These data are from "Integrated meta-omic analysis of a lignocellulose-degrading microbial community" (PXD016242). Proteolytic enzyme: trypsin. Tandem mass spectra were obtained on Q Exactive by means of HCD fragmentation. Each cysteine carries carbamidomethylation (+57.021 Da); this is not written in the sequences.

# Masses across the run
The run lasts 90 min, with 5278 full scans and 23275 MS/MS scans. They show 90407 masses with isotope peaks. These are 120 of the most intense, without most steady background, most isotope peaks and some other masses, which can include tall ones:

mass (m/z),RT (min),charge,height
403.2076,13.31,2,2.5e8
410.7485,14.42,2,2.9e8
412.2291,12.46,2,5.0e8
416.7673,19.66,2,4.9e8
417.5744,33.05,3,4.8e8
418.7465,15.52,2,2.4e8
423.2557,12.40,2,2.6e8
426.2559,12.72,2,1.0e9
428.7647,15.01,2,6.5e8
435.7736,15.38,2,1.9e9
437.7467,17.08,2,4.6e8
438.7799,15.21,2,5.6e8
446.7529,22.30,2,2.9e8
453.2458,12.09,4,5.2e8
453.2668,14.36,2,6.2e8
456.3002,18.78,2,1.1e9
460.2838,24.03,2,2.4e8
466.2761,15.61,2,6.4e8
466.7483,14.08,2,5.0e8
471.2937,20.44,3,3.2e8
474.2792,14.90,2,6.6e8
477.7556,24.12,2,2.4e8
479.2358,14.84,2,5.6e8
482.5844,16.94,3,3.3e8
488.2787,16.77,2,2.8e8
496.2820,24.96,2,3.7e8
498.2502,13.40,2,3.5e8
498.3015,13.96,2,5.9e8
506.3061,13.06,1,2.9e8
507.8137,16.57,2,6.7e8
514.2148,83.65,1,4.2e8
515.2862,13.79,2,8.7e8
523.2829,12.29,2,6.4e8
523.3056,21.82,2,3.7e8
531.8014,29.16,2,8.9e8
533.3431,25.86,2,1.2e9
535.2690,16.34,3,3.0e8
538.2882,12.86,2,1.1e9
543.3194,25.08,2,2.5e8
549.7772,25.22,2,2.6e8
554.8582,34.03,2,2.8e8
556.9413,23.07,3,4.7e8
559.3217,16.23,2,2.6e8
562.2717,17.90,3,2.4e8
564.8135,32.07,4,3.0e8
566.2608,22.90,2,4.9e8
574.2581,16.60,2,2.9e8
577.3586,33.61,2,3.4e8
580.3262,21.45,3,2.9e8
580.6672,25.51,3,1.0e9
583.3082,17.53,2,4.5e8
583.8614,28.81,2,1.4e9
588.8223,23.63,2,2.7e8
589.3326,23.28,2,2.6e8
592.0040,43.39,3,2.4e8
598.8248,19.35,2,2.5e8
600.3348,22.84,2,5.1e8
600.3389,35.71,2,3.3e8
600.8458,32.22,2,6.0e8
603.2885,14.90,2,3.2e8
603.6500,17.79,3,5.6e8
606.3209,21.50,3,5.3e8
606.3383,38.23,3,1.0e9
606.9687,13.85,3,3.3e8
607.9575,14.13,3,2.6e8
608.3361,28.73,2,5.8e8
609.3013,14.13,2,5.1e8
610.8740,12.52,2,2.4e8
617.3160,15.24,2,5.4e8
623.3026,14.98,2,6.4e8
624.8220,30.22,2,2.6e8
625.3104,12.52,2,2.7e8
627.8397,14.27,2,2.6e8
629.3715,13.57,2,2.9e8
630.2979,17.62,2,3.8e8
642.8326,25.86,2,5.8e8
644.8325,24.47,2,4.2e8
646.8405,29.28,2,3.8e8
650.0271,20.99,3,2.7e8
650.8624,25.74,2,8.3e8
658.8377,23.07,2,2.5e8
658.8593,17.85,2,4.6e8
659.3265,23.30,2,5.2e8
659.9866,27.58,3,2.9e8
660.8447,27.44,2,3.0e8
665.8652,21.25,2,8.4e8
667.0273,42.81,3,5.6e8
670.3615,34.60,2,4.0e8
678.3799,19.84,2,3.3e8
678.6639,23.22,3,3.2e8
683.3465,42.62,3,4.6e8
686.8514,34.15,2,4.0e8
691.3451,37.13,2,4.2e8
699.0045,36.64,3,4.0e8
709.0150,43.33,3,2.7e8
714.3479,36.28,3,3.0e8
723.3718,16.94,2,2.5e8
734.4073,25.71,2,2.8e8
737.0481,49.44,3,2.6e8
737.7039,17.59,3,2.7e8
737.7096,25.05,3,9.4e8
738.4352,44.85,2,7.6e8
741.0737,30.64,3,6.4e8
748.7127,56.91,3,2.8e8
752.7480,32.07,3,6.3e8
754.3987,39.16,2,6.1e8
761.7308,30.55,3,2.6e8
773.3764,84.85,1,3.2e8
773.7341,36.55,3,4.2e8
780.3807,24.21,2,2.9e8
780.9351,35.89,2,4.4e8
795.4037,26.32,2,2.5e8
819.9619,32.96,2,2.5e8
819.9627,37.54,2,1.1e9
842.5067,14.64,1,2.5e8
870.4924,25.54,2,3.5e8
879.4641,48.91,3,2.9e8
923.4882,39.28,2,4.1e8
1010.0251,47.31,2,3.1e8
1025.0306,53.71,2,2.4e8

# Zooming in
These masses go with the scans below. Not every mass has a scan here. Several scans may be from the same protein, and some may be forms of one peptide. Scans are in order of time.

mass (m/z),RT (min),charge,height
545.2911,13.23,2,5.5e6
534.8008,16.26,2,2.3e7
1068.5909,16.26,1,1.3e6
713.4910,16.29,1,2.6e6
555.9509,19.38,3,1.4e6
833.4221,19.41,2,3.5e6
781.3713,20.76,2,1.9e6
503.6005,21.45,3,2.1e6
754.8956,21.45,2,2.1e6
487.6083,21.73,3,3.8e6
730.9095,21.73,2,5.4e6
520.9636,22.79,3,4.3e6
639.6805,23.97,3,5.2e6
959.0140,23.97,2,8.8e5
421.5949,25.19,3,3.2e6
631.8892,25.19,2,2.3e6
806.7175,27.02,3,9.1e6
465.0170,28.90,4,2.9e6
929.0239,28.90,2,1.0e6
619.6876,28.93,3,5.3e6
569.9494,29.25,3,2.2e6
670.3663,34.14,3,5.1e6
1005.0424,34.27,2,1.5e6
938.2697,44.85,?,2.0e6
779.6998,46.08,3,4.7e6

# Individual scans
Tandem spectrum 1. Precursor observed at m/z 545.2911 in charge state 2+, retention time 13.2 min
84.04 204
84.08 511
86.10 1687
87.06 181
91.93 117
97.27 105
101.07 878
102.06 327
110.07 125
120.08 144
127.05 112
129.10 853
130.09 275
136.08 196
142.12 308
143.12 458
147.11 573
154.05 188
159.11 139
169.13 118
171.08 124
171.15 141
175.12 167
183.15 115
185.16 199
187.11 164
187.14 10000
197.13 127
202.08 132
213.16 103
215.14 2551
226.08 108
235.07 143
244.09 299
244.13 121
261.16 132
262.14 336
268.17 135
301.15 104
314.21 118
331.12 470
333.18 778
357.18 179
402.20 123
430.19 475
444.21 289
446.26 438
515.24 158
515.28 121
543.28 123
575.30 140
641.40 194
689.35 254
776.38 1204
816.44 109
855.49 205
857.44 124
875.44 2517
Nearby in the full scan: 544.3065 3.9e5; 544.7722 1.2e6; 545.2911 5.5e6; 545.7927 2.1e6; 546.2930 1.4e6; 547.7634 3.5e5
Peaks accounted for:
ion	m/z
E-H2O immonium	84.04
K-NH3 immonium	84.08
L/I immonium	86.10
N immonium	87.06
E immonium	102.06
y1-H2O	129.10
y1-NH3	130.09
y1	147.11
int. VS-CO	159.11
int. IV-CO	185.16
int. VS	187.11
a2	187.14
b2-H2O	197.13
int. SN	202.08
int. IV	213.16
b2	215.14
int. NE-H2O	226.08
int. NE	244.09
y2-H2O	244.13
y2	262.14
int. VSN	301.15
b3	314.21
int. SNE	331.12
y3	333.18
int. NEI	357.18
int. VSNE	430.19
int. SNEI	444.21
y4	446.26
b5	515.28
y5	575.30
y6	689.35
y7	776.38
y8-H2O	857.44
y8	875.44
Ranked matches:
1) TIVSNEIADK - 99%
Source protein: ATPase AAA-type core domain-containing protein (Cthe_2132, A3DHA8, Acetivibrio thermocellus)

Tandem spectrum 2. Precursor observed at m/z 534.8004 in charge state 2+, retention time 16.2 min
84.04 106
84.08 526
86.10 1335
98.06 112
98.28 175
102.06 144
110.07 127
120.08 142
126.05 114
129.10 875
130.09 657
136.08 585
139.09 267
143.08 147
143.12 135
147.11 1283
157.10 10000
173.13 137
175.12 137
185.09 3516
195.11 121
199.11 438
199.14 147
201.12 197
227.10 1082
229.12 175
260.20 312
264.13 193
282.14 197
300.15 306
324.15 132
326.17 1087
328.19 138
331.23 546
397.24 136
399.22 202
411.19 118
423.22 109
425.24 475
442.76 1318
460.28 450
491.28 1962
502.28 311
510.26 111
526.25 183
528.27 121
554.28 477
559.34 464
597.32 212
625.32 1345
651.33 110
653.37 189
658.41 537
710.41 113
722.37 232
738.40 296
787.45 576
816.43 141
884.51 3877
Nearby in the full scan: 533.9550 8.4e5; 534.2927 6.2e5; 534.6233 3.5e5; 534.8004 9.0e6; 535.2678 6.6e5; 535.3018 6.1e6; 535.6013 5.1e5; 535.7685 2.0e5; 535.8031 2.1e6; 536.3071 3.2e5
Peaks accounted for:
ion	m/z
E-H2O immonium	84.04
K-NH3 immonium	84.08
L/I immonium	86.10
E immonium	102.06
y1-H2O	129.10
y1-NH3	130.09
y1	147.11
a2	157.10
b2	185.09
int. PP	195.11
int. PE-CO	199.11
int. VV	199.14
int. EV-CO	201.12
int. PE	227.10
int. EV	229.12
y2	260.20
b3-H2O	264.13
b3	282.14
int. VEA	300.15
int. PPE	324.15
int. PEV	326.17
int. EVV	328.19
y3	331.23
int. VVEA	399.22
b4	411.19
int. PPEV	423.22
int. PEVV	425.24
y8^2+	442.76
y4	460.28
y9^2+	491.28
b5	510.26
int. PEVVE	554.28
y5	559.34
int. PEVVEA	625.32
int. PPEVVE	651.33
y6	658.41
y7	787.45
y8	884.51
Ranked matches:
1) SPPEVVEAIK - 99%
Source protein: cysteine-S-conjugate beta-lyase (COPRO5265_1490, B5Y668, Coprothermobacter proteolyticus)

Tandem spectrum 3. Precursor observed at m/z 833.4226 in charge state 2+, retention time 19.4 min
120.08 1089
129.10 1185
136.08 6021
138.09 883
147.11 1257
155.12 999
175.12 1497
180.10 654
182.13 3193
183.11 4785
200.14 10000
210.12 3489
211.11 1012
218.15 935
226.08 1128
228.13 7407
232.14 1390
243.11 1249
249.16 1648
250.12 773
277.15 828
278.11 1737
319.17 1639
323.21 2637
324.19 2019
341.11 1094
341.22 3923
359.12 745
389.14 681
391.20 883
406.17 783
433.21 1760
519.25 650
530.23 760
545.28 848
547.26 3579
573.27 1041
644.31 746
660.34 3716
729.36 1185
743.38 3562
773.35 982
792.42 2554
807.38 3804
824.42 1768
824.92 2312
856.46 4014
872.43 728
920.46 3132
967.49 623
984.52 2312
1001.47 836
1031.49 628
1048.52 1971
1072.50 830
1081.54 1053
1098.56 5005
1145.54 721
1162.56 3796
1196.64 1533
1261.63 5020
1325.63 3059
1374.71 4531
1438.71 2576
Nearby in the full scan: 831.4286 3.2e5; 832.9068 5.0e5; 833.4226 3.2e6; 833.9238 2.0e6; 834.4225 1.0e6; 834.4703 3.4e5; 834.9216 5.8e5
Peaks accounted for:
ion	m/z
Y immonium	136.08
y1	175.12
a2	200.14
b2-H2O	210.12
b2-NH3	211.11
b2	228.13
y2	232.14
int. NQ	243.11
int. LY-CO	249.16
int. YN-CO	250.12
int. LY	277.15
int. YN	278.11
y3	319.17
b3-H2O	323.21
b3-NH3	324.19
b3	341.22
int. LYN	391.20
int. YNQ	406.17
y4	433.21
int. LYNQ	519.25
y5-NH3	530.23
y5	547.26
y10-NH3^2+	573.27
y6	660.34
b6-NH3	729.36
y7-CH4SO	743.38
y7	807.38
precursor-H2O^2+	824.42
precursor-NH3^2+	824.92
y8-CH4SO	856.46
y8	920.46
y9-CH4SO	984.52
y9-NH3	1031.49
y9	1048.52
y10-CH4SO	1098.56
y10-NH3	1145.54
y10	1162.56
y11-CH4SO	1261.63
y11	1325.63
y12-CH4SO	1374.71
y12	1438.71
Ranked matches:
1) QVLYNQLM[Oxidation]LNNSGR - 99%
Source protein: cysteine-S-conjugate beta-lyase (COPRO5265_1490, B5Y668, Coprothermobacter proteolyticus)

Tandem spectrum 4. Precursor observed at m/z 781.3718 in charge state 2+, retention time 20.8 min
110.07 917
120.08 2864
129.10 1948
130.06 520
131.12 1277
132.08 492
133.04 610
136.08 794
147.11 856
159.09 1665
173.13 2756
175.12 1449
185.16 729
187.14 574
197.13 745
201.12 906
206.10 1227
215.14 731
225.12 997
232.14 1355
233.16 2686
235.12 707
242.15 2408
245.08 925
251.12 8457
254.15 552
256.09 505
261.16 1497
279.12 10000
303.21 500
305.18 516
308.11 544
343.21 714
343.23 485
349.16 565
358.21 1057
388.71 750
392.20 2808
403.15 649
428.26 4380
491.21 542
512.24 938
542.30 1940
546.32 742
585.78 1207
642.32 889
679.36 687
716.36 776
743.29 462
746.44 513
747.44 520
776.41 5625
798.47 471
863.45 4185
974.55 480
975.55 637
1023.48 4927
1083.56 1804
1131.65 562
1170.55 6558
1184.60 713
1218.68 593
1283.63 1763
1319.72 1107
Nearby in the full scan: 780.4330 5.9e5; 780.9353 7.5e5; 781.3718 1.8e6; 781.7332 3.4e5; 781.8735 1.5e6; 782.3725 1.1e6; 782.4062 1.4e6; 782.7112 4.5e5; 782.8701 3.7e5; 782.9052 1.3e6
Peaks accounted for:
ion	m/z
H immonium	110.07
F immonium	120.08
C(cam) immonium	133.04
y1	175.12
int. PV	197.13
y2	232.14
int. FI-CO	233.16
int. PH	235.12
a2	251.12
int. PVG	254.15
int. FI	261.16
b2	279.12
int. FC	308.11
int. PHN	349.16
y7^2+	388.71
b3	392.20
y4	428.26
y9^2+	512.24
y5	542.30
y10^2+	585.78
y11^2+	642.32
y6	679.36
y7	776.41
y8	863.45
y9	1023.48
y10	1170.55
y11	1283.63
Ranked matches:
1) MFIFCSPHNPVGR - 99%
Source protein: cysteine-S-conjugate beta-lyase (COPRO5265_1490, B5Y668, Coprothermobacter proteolyticus)

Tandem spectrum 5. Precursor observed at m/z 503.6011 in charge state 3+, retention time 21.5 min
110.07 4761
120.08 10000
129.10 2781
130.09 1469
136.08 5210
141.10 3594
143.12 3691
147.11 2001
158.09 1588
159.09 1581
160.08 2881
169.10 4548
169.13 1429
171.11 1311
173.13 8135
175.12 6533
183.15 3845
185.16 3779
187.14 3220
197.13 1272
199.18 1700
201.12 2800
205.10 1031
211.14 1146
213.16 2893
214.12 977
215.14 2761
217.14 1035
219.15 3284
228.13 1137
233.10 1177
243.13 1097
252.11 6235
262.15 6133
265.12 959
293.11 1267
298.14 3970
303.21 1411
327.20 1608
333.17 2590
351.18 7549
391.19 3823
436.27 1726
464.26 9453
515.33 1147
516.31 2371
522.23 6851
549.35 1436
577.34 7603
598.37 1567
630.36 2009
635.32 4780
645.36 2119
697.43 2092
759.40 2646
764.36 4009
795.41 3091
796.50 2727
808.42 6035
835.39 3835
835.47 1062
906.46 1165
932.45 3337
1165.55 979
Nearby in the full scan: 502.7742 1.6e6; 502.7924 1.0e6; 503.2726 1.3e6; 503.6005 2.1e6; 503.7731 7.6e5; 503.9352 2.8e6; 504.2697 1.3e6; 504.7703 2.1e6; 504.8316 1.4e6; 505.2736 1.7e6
Peaks accounted for:
ion	m/z
H immonium	110.07
y1-NH3	158.09
y1	175.12
b2	252.11
y2	262.15
int. PAE	298.14
int. NVI	327.20
b3-H2O	333.17
b3	351.18
y3	391.19
a4	436.27
b4	464.26
y4	522.23
a5	549.35
b5	577.34
y5	635.32
y6	764.36
y7	835.39
y8	932.45
Ranked matches:
1) HNVIIPAELMESR - 99%
Source protein: ATPase AAA-type core domain-containing protein (Cthe_2132, A3DHA8, Acetivibrio thermocellus)

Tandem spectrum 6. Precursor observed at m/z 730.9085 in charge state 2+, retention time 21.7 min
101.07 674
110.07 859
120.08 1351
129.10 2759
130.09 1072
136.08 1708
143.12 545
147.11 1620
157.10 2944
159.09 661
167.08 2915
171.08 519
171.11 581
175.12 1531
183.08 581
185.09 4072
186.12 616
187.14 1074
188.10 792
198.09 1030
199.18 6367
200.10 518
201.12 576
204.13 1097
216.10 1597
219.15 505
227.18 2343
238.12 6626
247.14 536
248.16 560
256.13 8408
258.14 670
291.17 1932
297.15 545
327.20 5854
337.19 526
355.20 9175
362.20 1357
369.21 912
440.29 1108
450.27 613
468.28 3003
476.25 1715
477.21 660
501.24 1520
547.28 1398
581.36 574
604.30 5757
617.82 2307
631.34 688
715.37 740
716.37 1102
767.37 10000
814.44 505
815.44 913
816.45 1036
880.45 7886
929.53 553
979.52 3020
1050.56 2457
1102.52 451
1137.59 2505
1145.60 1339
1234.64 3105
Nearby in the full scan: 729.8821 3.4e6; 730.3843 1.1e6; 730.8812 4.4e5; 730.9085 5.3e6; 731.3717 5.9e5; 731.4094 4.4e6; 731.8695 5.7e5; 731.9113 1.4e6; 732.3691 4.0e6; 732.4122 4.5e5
Peaks accounted for:
ion	m/z
y1-H2O	129.10
y1-NH3	130.09
Y immonium	136.08
int. AV-CO	143.12
y1	147.11
int. PS-CO	157.10
int. PS-H2O	167.08
int. AV	171.11
int. PS	185.09
y2-H2O	186.12
int. ASG-H2O	198.09
a2	199.18
y2	204.13
int. ASG	216.10
b2	227.18
int. PSA-H2O	238.12
int. PSA	256.13
int. SAV	258.14
y3	291.17
int. PSAV	355.20
y4	362.20
int. LPSA	369.21
int. PSAVI	468.28
y5	476.25
y6	547.28
b6	581.36
y7	604.30
y13^2+	617.82
int. PSAVIY	631.34
y8	767.37
y9	880.45
y10	979.52
y11	1050.56
y12	1137.59
y13	1234.64
Ranked matches:
1) ILPSAVIYGANASGK - 99%
Source protein: ATPase AAA-type core domain-containing protein (Cthe_2132, A3DHA8, Acetivibrio thermocellus)

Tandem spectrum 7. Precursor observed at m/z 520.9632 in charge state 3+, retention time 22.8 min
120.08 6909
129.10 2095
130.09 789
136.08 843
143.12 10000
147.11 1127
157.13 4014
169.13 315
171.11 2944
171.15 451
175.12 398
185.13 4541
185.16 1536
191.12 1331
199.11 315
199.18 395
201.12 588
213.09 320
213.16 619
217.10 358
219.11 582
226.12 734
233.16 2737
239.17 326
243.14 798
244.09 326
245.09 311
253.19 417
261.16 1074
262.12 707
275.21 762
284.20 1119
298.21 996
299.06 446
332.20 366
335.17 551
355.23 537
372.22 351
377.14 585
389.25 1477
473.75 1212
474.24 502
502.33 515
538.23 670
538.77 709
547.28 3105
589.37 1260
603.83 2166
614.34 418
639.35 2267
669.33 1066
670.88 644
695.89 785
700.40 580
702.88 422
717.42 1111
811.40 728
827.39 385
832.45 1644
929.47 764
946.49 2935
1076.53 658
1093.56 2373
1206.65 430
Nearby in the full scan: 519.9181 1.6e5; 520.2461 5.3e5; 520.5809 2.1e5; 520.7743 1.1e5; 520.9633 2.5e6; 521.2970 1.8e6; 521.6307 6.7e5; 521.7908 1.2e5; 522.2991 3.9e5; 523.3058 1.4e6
Peaks accounted for:
ion	m/z
F immonium	120.08
y1-H2O	129.10
y1-NH3	130.09
a2	143.12
y1	147.11
int. IA-CO	157.13
b2	171.11
int. IA	185.13
int. SI	201.12
int. LF-CO	233.16
int. NK	243.14
int. DQ	244.09
int. LF	261.16
int. FN	262.12
y2	275.21
b3	284.20
int. IIA	298.21
int. ALF	332.20
b4	355.23
y3-NH3	372.22
int. FND	377.14
y3	389.25
y8^2+	473.75
y4	502.33
y9-NH3^2+	538.77
y9^2+	547.28
y5	589.37
y10^2+	603.83
y11^2+	639.35
y12^2+	695.89
y6-NH3	700.40
y6	717.42
y7	832.45
y8-NH3	929.47
y8	946.49
y9-NH3	1076.53
y9	1093.56
y10	1206.65
Ranked matches:
1) GIIALFNDQSINKK - 99%
Source protein: ATPase AAA-type core domain-containing protein (Cthe_2132, A3DHA8, Acetivibrio thermocellus)

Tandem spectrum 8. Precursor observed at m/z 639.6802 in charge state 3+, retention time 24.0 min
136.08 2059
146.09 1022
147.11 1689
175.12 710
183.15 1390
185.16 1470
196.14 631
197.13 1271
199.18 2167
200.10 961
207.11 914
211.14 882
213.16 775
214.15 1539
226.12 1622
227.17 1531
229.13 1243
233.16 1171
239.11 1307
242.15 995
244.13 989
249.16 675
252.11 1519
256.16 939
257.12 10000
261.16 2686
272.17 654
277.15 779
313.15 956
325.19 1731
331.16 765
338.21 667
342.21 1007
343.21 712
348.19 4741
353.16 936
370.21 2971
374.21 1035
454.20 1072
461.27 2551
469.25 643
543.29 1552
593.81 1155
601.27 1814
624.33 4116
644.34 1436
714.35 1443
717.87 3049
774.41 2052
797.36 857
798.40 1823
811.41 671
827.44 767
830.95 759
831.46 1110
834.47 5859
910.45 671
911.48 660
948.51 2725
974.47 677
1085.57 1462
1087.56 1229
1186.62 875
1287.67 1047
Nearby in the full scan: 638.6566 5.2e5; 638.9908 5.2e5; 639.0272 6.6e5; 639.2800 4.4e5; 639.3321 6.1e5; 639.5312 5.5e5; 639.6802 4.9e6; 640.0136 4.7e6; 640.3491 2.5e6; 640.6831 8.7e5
Peaks accounted for:
ion	m/z
Y immonium	136.08
y1	147.11
int. PI-CO	183.15
int. LI-CO	199.18
int. AQ	200.10
int. PI	211.14
int. QL-CO	214.15
int. LI	227.17
a3	229.13
b3-H2O	239.11
int. QL	242.15
y2-NH3	244.13
int. IY-CO	249.16
int. HN	252.11
b3	257.12
y2	261.16
int. IY	277.15
int. NPI	325.19
y3-NH3	331.16
a4	342.21
y3	348.19
int. THN	353.16
b4	370.21
int. PIY	374.21
int. TTHN	454.20
y4	461.27
y9^2+	543.29
y10^2+	593.81
y5	624.33
y11^2+	644.34
y12^2+	717.87
y13^2+	774.41
y14^2+	830.95
y14^2+ M+1	831.46
y7	834.47
y8	948.51
y9	1085.57
y10	1186.62
y11	1287.67
Ranked matches:
1) GAQLIFTTHNPIYLSNK - 99%
Source protein: ATPase AAA-type core domain-containing protein (Cthe_2132, A3DHA8, Acetivibrio thermocellus)

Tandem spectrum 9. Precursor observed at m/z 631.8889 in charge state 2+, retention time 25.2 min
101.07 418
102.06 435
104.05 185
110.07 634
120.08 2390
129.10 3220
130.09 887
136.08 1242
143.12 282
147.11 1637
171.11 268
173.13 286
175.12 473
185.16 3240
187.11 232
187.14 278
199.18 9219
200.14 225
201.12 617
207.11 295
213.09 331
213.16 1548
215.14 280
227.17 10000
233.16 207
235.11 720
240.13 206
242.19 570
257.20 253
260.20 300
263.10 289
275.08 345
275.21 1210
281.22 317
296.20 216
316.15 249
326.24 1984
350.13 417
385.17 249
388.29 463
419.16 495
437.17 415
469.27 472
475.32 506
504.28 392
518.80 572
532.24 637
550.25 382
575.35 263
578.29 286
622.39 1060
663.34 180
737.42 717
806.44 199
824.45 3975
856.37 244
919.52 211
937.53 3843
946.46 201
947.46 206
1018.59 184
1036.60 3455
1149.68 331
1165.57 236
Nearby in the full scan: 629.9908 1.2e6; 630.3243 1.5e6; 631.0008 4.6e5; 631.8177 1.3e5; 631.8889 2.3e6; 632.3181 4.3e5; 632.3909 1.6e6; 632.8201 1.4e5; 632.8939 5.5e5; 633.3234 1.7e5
Peaks accounted for:
ion	m/z
F immonium	120.08
y1-H2O	129.10
y1-NH3	130.09
y1	147.11
int. IS-CO	173.13
int. LV-CO	185.16
a2	199.18
int. IS	201.12
int. FS-CO	207.11
int. LV	213.16
b2	227.17
int. FS	235.11
int. LK	242.19
y2-H2O	257.20
int. DF	263.10
y2	275.21
int. ISD	316.15
b3	326.24
int. SDF	350.13
y3	388.29
int. SDFS	437.17
y8^2+	469.27
y4	475.32
y9^2+	518.80
y10^2+	575.35
y5	622.39
y6	737.42
y7-H2O	806.44
y7	824.45
y8-H2O	919.52
y8	937.53
y9-H2O	1018.59
y9	1036.60
y10	1149.68
Ranked matches:
1) LLVISDFSLKK - 99%
Source protein: ATPase AAA-type core domain-containing protein (Cthe_2132, A3DHA8, Acetivibrio thermocellus)

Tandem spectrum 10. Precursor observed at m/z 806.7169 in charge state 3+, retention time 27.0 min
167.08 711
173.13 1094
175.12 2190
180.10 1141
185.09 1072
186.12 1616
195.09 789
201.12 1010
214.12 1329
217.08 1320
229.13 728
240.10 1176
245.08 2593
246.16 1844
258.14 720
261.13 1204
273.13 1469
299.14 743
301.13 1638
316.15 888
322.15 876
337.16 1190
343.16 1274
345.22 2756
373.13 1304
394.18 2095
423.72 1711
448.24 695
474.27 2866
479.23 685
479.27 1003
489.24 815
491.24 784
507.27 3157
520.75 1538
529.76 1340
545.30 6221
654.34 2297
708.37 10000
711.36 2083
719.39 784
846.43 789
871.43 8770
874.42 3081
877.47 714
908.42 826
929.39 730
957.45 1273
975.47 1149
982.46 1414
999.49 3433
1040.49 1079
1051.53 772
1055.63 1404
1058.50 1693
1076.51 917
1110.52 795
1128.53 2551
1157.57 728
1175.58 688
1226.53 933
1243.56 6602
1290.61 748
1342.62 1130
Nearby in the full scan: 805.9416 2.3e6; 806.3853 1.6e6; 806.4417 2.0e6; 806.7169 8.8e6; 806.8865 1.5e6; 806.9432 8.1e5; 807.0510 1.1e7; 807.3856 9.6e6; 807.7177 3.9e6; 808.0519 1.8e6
Peaks accounted for:
ion	m/z
int. TV-CO	173.13
y1	175.12
int. HG	195.09
int. TV	201.12
int. DE-CO	217.08
y2-NH3	229.13
int. DE	245.08
y2	246.16
int. TVD	316.15
b3	337.16
y3	345.22
int. DEQ	373.13
b4	394.18
y4	474.27
b9-H2O^2+	479.23
a5	479.27
y8-H2O^2+	491.24
b5	507.27
b10-H2O^2+	529.76
y5	545.30
b6	654.34
y6	708.37
b7	711.36
a8	846.43
y7	871.43
b8	874.42
b9-H2O	957.45
b9	975.47
y8-NH3	982.46
y8	999.49
b10-H2O	1058.50
b10	1076.51
y9-H2O	1110.52
y9	1128.53
b11-H2O	1157.57
b11	1175.58
y10-NH3	1226.53
y10	1243.56
b12	1290.61
y11	1342.62
Ranked matches:
1) AQHGIFGYTTVDEQYYAEVAR - 99%
Source protein: cysteine-S-conjugate beta-lyase (COPRO5265_1490, B5Y668, Coprothermobacter proteolyticus)

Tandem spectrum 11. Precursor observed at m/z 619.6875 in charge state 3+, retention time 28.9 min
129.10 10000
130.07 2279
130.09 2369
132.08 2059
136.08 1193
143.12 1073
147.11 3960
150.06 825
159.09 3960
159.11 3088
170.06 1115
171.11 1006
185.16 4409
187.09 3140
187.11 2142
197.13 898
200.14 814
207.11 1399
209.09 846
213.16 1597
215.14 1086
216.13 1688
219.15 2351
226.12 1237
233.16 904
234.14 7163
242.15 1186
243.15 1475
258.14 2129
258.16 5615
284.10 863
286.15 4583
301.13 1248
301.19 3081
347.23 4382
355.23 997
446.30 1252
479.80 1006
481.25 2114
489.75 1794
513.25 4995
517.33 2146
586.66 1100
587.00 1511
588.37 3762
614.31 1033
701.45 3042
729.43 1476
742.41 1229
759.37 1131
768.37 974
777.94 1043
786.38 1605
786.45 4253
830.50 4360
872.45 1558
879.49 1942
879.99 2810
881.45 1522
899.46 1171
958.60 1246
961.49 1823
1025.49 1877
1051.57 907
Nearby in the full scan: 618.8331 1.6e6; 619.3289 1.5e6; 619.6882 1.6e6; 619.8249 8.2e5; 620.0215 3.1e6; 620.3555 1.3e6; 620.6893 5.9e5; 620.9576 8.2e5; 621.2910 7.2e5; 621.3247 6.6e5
Peaks accounted for:
ion	m/z
y1-H2O	129.10
y1-NH3	130.09
int. AV-CO	143.12
y1	147.11
W immonium	159.09
int. AV	171.11
int. VL-CO	185.16
int. VL	213.16
y4-NH3^2+	215.14
y2-H2O	216.13
y2	234.14
int. AAV	242.15
int. NK	243.15
int. KE	258.14
a2	258.16
b2	286.15
int. WN	301.13
y3	347.23
int. LAAV	355.23
y4	446.30
y9^2+	479.80
y5	517.33
y15^3+	586.66
y15^3+ M+1	587.00
y6	588.37
y7	701.45
y13^2+	729.43
b6-H2O	768.37
y14-NH3^2+	777.94
b6	786.38
y14^2+	786.45
y8	830.50
y15^2+	879.49
y15^2+ M+1	879.99
b7-H2O	881.45
b7	899.46
y9	958.60
Ranked matches:
1) VWNKEELKELAAVLSK - 99%
Source protein: cysteine-S-conjugate beta-lyase (COPRO5265_1490, B5Y668, Coprothermobacter proteolyticus)

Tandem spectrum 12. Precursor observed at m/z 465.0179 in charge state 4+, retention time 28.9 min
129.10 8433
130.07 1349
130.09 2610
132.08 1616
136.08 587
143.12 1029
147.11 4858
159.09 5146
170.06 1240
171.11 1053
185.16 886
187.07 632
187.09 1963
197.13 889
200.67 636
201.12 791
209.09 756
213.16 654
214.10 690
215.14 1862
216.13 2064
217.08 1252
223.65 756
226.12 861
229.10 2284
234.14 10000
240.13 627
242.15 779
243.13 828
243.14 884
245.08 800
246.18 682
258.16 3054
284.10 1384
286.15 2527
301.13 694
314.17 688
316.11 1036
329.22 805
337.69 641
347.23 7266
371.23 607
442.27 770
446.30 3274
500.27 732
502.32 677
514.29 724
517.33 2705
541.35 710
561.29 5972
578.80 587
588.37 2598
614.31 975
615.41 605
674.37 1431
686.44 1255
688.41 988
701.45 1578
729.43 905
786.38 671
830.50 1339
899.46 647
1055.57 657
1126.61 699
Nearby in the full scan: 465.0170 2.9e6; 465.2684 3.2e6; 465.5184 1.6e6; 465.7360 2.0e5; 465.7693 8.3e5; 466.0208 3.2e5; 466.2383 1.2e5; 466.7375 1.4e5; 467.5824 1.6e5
Same neutral mass as scan 11, in a different charge state and at about the same time. Shared peaks include that scan's y2, y3, y4, y5, y6, y7, y8 and y13^2+.
Peaks accounted for:
ion	m/z
y1-H2O	129.10
y1-NH3	130.09
int. AV-CO	143.12
y1	147.11
W immonium	159.09
int. AV	171.11
int. VL-CO	185.16
int. LS	201.12
int. VL	213.16
y4-NH3^2+	215.14
y2-H2O	216.13
y4^2+	223.65
y2	234.14
int. AAV	242.15
int. EL	243.13
int. NK	243.14
a2	258.16
b2	286.15
int. WN	301.13
int. ELA	314.17
y3-H2O	329.22
y3	347.23
int. ELK	371.23
int. KELA	442.27
y4	446.30
int. KEEL	500.27
y5	517.33
b9^2+	578.80
y6	588.37
y7	701.45
y13^2+	729.43
b6	786.38
y8	830.50
b7	899.46
Ranked matches:
1) VWNKEELKELAAVLSK - 99%
Source protein: cysteine-S-conjugate beta-lyase (COPRO5265_1490, B5Y668, Coprothermobacter proteolyticus)

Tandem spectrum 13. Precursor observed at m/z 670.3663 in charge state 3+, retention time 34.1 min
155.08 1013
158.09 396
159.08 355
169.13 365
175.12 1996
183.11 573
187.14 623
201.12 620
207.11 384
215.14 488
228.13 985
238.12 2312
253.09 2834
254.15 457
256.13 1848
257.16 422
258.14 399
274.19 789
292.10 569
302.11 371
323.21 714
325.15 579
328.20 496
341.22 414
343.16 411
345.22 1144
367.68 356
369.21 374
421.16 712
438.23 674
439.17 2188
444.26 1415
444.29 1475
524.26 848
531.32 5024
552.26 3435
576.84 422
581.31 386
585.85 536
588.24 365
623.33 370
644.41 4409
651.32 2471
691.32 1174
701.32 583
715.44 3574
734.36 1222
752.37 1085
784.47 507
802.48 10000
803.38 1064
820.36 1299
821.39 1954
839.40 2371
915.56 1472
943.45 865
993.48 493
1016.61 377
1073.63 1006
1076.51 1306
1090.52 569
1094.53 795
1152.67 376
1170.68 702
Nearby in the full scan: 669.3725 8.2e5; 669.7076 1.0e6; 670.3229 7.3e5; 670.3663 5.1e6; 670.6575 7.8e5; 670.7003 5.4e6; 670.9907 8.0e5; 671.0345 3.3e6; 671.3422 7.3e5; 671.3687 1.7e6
Peaks accounted for:
ion	m/z
int. PG	155.08
y1-NH3	158.09
int. GT	159.08
y1	175.12
int. VT-H2O	183.11
int. TI-CO	187.14
int. VT	201.12
int. TI	215.14
int. PGT-H2O	238.12
b2	253.09
int. PGT	256.13
y2-NH3	257.16
int. SVA	258.14
y2	274.19
int. DW	302.11
y3-NH3	328.20
int. TSPG	343.16
y3	345.22
b6-H2O^2+	367.68
int. PGTI	369.21
b3-H2O	421.16
b3	439.17
y4	444.29
a4	524.26
y5	531.32
b4	552.26
y12-H2O^2+	576.84
y12^2+	585.85
a5	623.33
y6	644.41
b5	651.32
y7	715.44
b6-H2O	734.36
b6	752.37
y8-H2O	784.47
y8	802.48
b7-H2O	821.39
b7	839.40
y9	915.56
b9	993.48
y10	1016.61
y11	1073.63
b10-H2O	1076.51
b10	1094.53
y12-H2O	1152.67
y12	1170.68
Ranked matches:
1) HDWIVTSPGTISALSVAVR - 99%
Source protein: cysteine-S-conjugate beta-lyase (COPRO5265_1490, B5Y668, Coprothermobacter proteolyticus)

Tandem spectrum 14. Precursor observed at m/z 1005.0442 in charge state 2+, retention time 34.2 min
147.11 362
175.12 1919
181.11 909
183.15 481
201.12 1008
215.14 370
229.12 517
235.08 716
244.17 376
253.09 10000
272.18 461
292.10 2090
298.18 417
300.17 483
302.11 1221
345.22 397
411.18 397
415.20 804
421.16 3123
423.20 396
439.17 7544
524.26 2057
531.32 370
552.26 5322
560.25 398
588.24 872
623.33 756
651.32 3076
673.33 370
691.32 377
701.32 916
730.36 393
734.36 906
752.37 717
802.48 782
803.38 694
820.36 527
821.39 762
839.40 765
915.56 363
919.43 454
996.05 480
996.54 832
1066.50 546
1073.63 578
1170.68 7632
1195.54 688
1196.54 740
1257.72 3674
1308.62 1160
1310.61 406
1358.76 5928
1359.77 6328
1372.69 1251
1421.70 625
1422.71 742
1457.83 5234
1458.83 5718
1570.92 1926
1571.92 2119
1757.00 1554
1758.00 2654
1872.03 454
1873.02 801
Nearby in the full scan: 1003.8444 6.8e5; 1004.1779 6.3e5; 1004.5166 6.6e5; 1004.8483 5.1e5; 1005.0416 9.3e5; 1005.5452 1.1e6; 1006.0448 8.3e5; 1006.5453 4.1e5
The same neutral mass as scan 13, in a different charge state and at about the same time. Recurring here: that scan's b7, y1, y3, y5, y8, y9, y11 and y12.
Peaks accounted for:
ion	m/z
y1	175.12
int. VT	201.12
int. TI	215.14
b2-H2O	235.08
b2	253.09
int. WI-CO	272.18
int. WI	300.17
int. DW	302.11
y3	345.22
a3	411.18
int. DWI	415.20
b3-H2O	421.16
b3	439.17
a4	524.26
y5	531.32
b4	552.26
a5	623.33
b5	651.32
b6-H2O	734.36
b6	752.37
y8	802.48
b7-H2O	821.39
b7	839.40
y9	915.56
precursor-H2O^2+	996.05
precursor-H2O^2+ M+1	996.54
y11	1073.63
y12	1170.68
y13	1257.72
y14	1358.76
y14 M+1	1359.77
y15	1457.83
y15 M+1	1458.83
y16	1570.92
y16 M+1	1571.92
y17	1757.00
y17 M+1	1758.00
y18	1872.03
y18 M+1	1873.02
Ranked matches:
1) HDWIVTSPGTISALSVAVR - 99%
Source protein: cysteine-S-conjugate beta-lyase (COPRO5265_1490, B5Y668, Coprothermobacter proteolyticus)

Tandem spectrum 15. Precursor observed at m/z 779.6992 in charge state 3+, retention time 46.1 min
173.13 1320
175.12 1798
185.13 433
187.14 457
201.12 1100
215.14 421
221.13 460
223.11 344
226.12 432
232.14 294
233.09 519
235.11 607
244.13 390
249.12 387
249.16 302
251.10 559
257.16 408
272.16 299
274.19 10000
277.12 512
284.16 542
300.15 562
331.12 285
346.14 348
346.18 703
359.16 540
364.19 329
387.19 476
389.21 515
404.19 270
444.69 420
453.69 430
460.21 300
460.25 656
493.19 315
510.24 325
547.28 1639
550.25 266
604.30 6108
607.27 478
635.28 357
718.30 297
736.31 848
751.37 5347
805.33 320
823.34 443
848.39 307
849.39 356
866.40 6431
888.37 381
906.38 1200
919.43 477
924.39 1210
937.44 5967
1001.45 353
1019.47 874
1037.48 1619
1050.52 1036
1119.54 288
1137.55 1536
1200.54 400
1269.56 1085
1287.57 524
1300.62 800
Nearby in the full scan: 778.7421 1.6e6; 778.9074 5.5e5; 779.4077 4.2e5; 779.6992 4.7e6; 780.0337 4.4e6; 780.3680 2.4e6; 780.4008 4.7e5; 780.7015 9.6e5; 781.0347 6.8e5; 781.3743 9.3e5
Peaks accounted for:
ion	m/z
int. SL-CO	173.13
y1	175.12
int. LA	185.13
int. TI-CO	187.14
int. SL	201.12
int. TI	215.14
int. TF-CO	221.13
int. YS-CO	223.11
b2-H2O	226.12
int. YS-H2O	233.09
b2	244.13
int. TF	249.12
int. YS	251.10
y2-NH3	257.16
int. SLA	272.16
y2	274.19
int. FE	277.12
int. LAD	300.15
int. GSAD	331.12
int. IYS-H2O	346.18
b3	359.16
int. IYS	364.19
int. SLAD	387.19
y3	389.21
b8-H2O^2+	453.69
b4	460.21
y4	460.25
int. DTFE	493.19
b9-H2O^2+	510.24
y5	547.28
y6	604.30
b5	607.27
b11-H2O^2+	635.28
b6-H2O	718.30
b6	736.31
y7	751.37
b7-H2O	805.33
b7	823.34
y8-H2O	848.39
y8	866.40
b8-H2O	906.38
y9-H2O	919.43
b8	924.39
y9	937.44
b9-H2O	1019.47
b9	1037.48
y10	1050.52
y11-H2O	1119.54
y11	1137.55
b10	1200.54
b11-H2O	1269.56
b11	1287.57
y12	1300.62
Ranked matches:
1) DKDTFESTIYSLADFGSADVR - 99%
Source protein: ATPase AAA-type core domain-containing protein (Cthe_2132, A3DHA8, Acetivibrio thermocellus)

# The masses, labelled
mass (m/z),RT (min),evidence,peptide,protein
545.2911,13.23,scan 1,TIVSNEIADK,ATPase AAA-type core domain-containing protein (A3DHA8)
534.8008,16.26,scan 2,SPPEVVEAIK,cysteine-S-conjugate beta-lyase (B5Y668)
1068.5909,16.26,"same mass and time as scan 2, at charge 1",SPPEVVEAIK,cysteine-S-conjugate beta-lyase (B5Y668)
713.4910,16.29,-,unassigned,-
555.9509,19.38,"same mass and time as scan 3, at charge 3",QVLYNQLM[Oxidation]LNNSGR,cysteine-S-conjugate beta-lyase (B5Y668)
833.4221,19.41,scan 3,QVLYNQLM[Oxidation]LNNSGR,cysteine-S-conjugate beta-lyase (B5Y668)
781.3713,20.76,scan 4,MFIFCSPHNPVGR,cysteine-S-conjugate beta-lyase (B5Y668)
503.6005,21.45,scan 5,HNVIIPAELMESR,ATPase AAA-type core domain-containing protein (A3DHA8)
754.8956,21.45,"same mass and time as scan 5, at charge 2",HNVIIPAELMESR,ATPase AAA-type core domain-containing protein (A3DHA8)
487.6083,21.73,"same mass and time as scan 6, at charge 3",ILPSAVIYGANASGK,ATPase AAA-type core domain-containing protein (A3DHA8)
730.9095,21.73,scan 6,ILPSAVIYGANASGK,ATPase AAA-type core domain-containing protein (A3DHA8)
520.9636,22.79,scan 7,GIIALFNDQSINKK,ATPase AAA-type core domain-containing protein (A3DHA8)
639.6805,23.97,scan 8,GAQLIFTTHNPIYLSNK,ATPase AAA-type core domain-containing protein (A3DHA8)
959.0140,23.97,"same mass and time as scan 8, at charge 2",GAQLIFTTHNPIYLSNK,ATPase AAA-type core domain-containing protein (A3DHA8)
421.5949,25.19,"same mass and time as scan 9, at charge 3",LLVISDFSLKK,ATPase AAA-type core domain-containing protein (A3DHA8)
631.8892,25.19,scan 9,LLVISDFSLKK,ATPase AAA-type core domain-containing protein (A3DHA8)
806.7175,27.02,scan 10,AQHGIFGYTTVDEQYYAEVAR,cysteine-S-conjugate beta-lyase (B5Y668)
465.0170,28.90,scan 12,VWNKEELKELAAVLSK,cysteine-S-conjugate beta-lyase (B5Y668)
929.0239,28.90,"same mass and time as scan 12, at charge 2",VWNKEELKELAAVLSK,cysteine-S-conjugate beta-lyase (B5Y668)
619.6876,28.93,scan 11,VWNKEELKELAAVLSK,cysteine-S-conjugate beta-lyase (B5Y668)
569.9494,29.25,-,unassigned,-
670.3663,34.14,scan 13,HDWIVTSPGTISALSVAVR,cysteine-S-conjugate beta-lyase (B5Y668)
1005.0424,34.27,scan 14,HDWIVTSPGTISALSVAVR,cysteine-S-conjugate beta-lyase (B5Y668)
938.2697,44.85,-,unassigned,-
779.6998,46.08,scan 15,DKDTFESTIYSLADFGSADVR,ATPase AAA-type core domain-containing protein (A3DHA8)

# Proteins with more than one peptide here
- Scans 1, 5, 6, 7, 8, 9 and 15: 7 peptides of ATPase AAA-type core domain-containing protein (Cthe_2132, A3DHA8, Acetivibrio thermocellus). These scans cover residues 41-55, 196-205, 214-224, 285-297, 335-365 and 378-398 of its 432 residues.
- Scans 2, 3, 4, 10, 11, 12, 13 and 14: 6 peptides of cysteine-S-conjugate beta-lyase (COPRO5265_1490, B5Y668, Coprothermobacter proteolyticus). These scans cover residues 44-53, 56-76, 88-106, 135-148 and 166-194 of its 391 residues.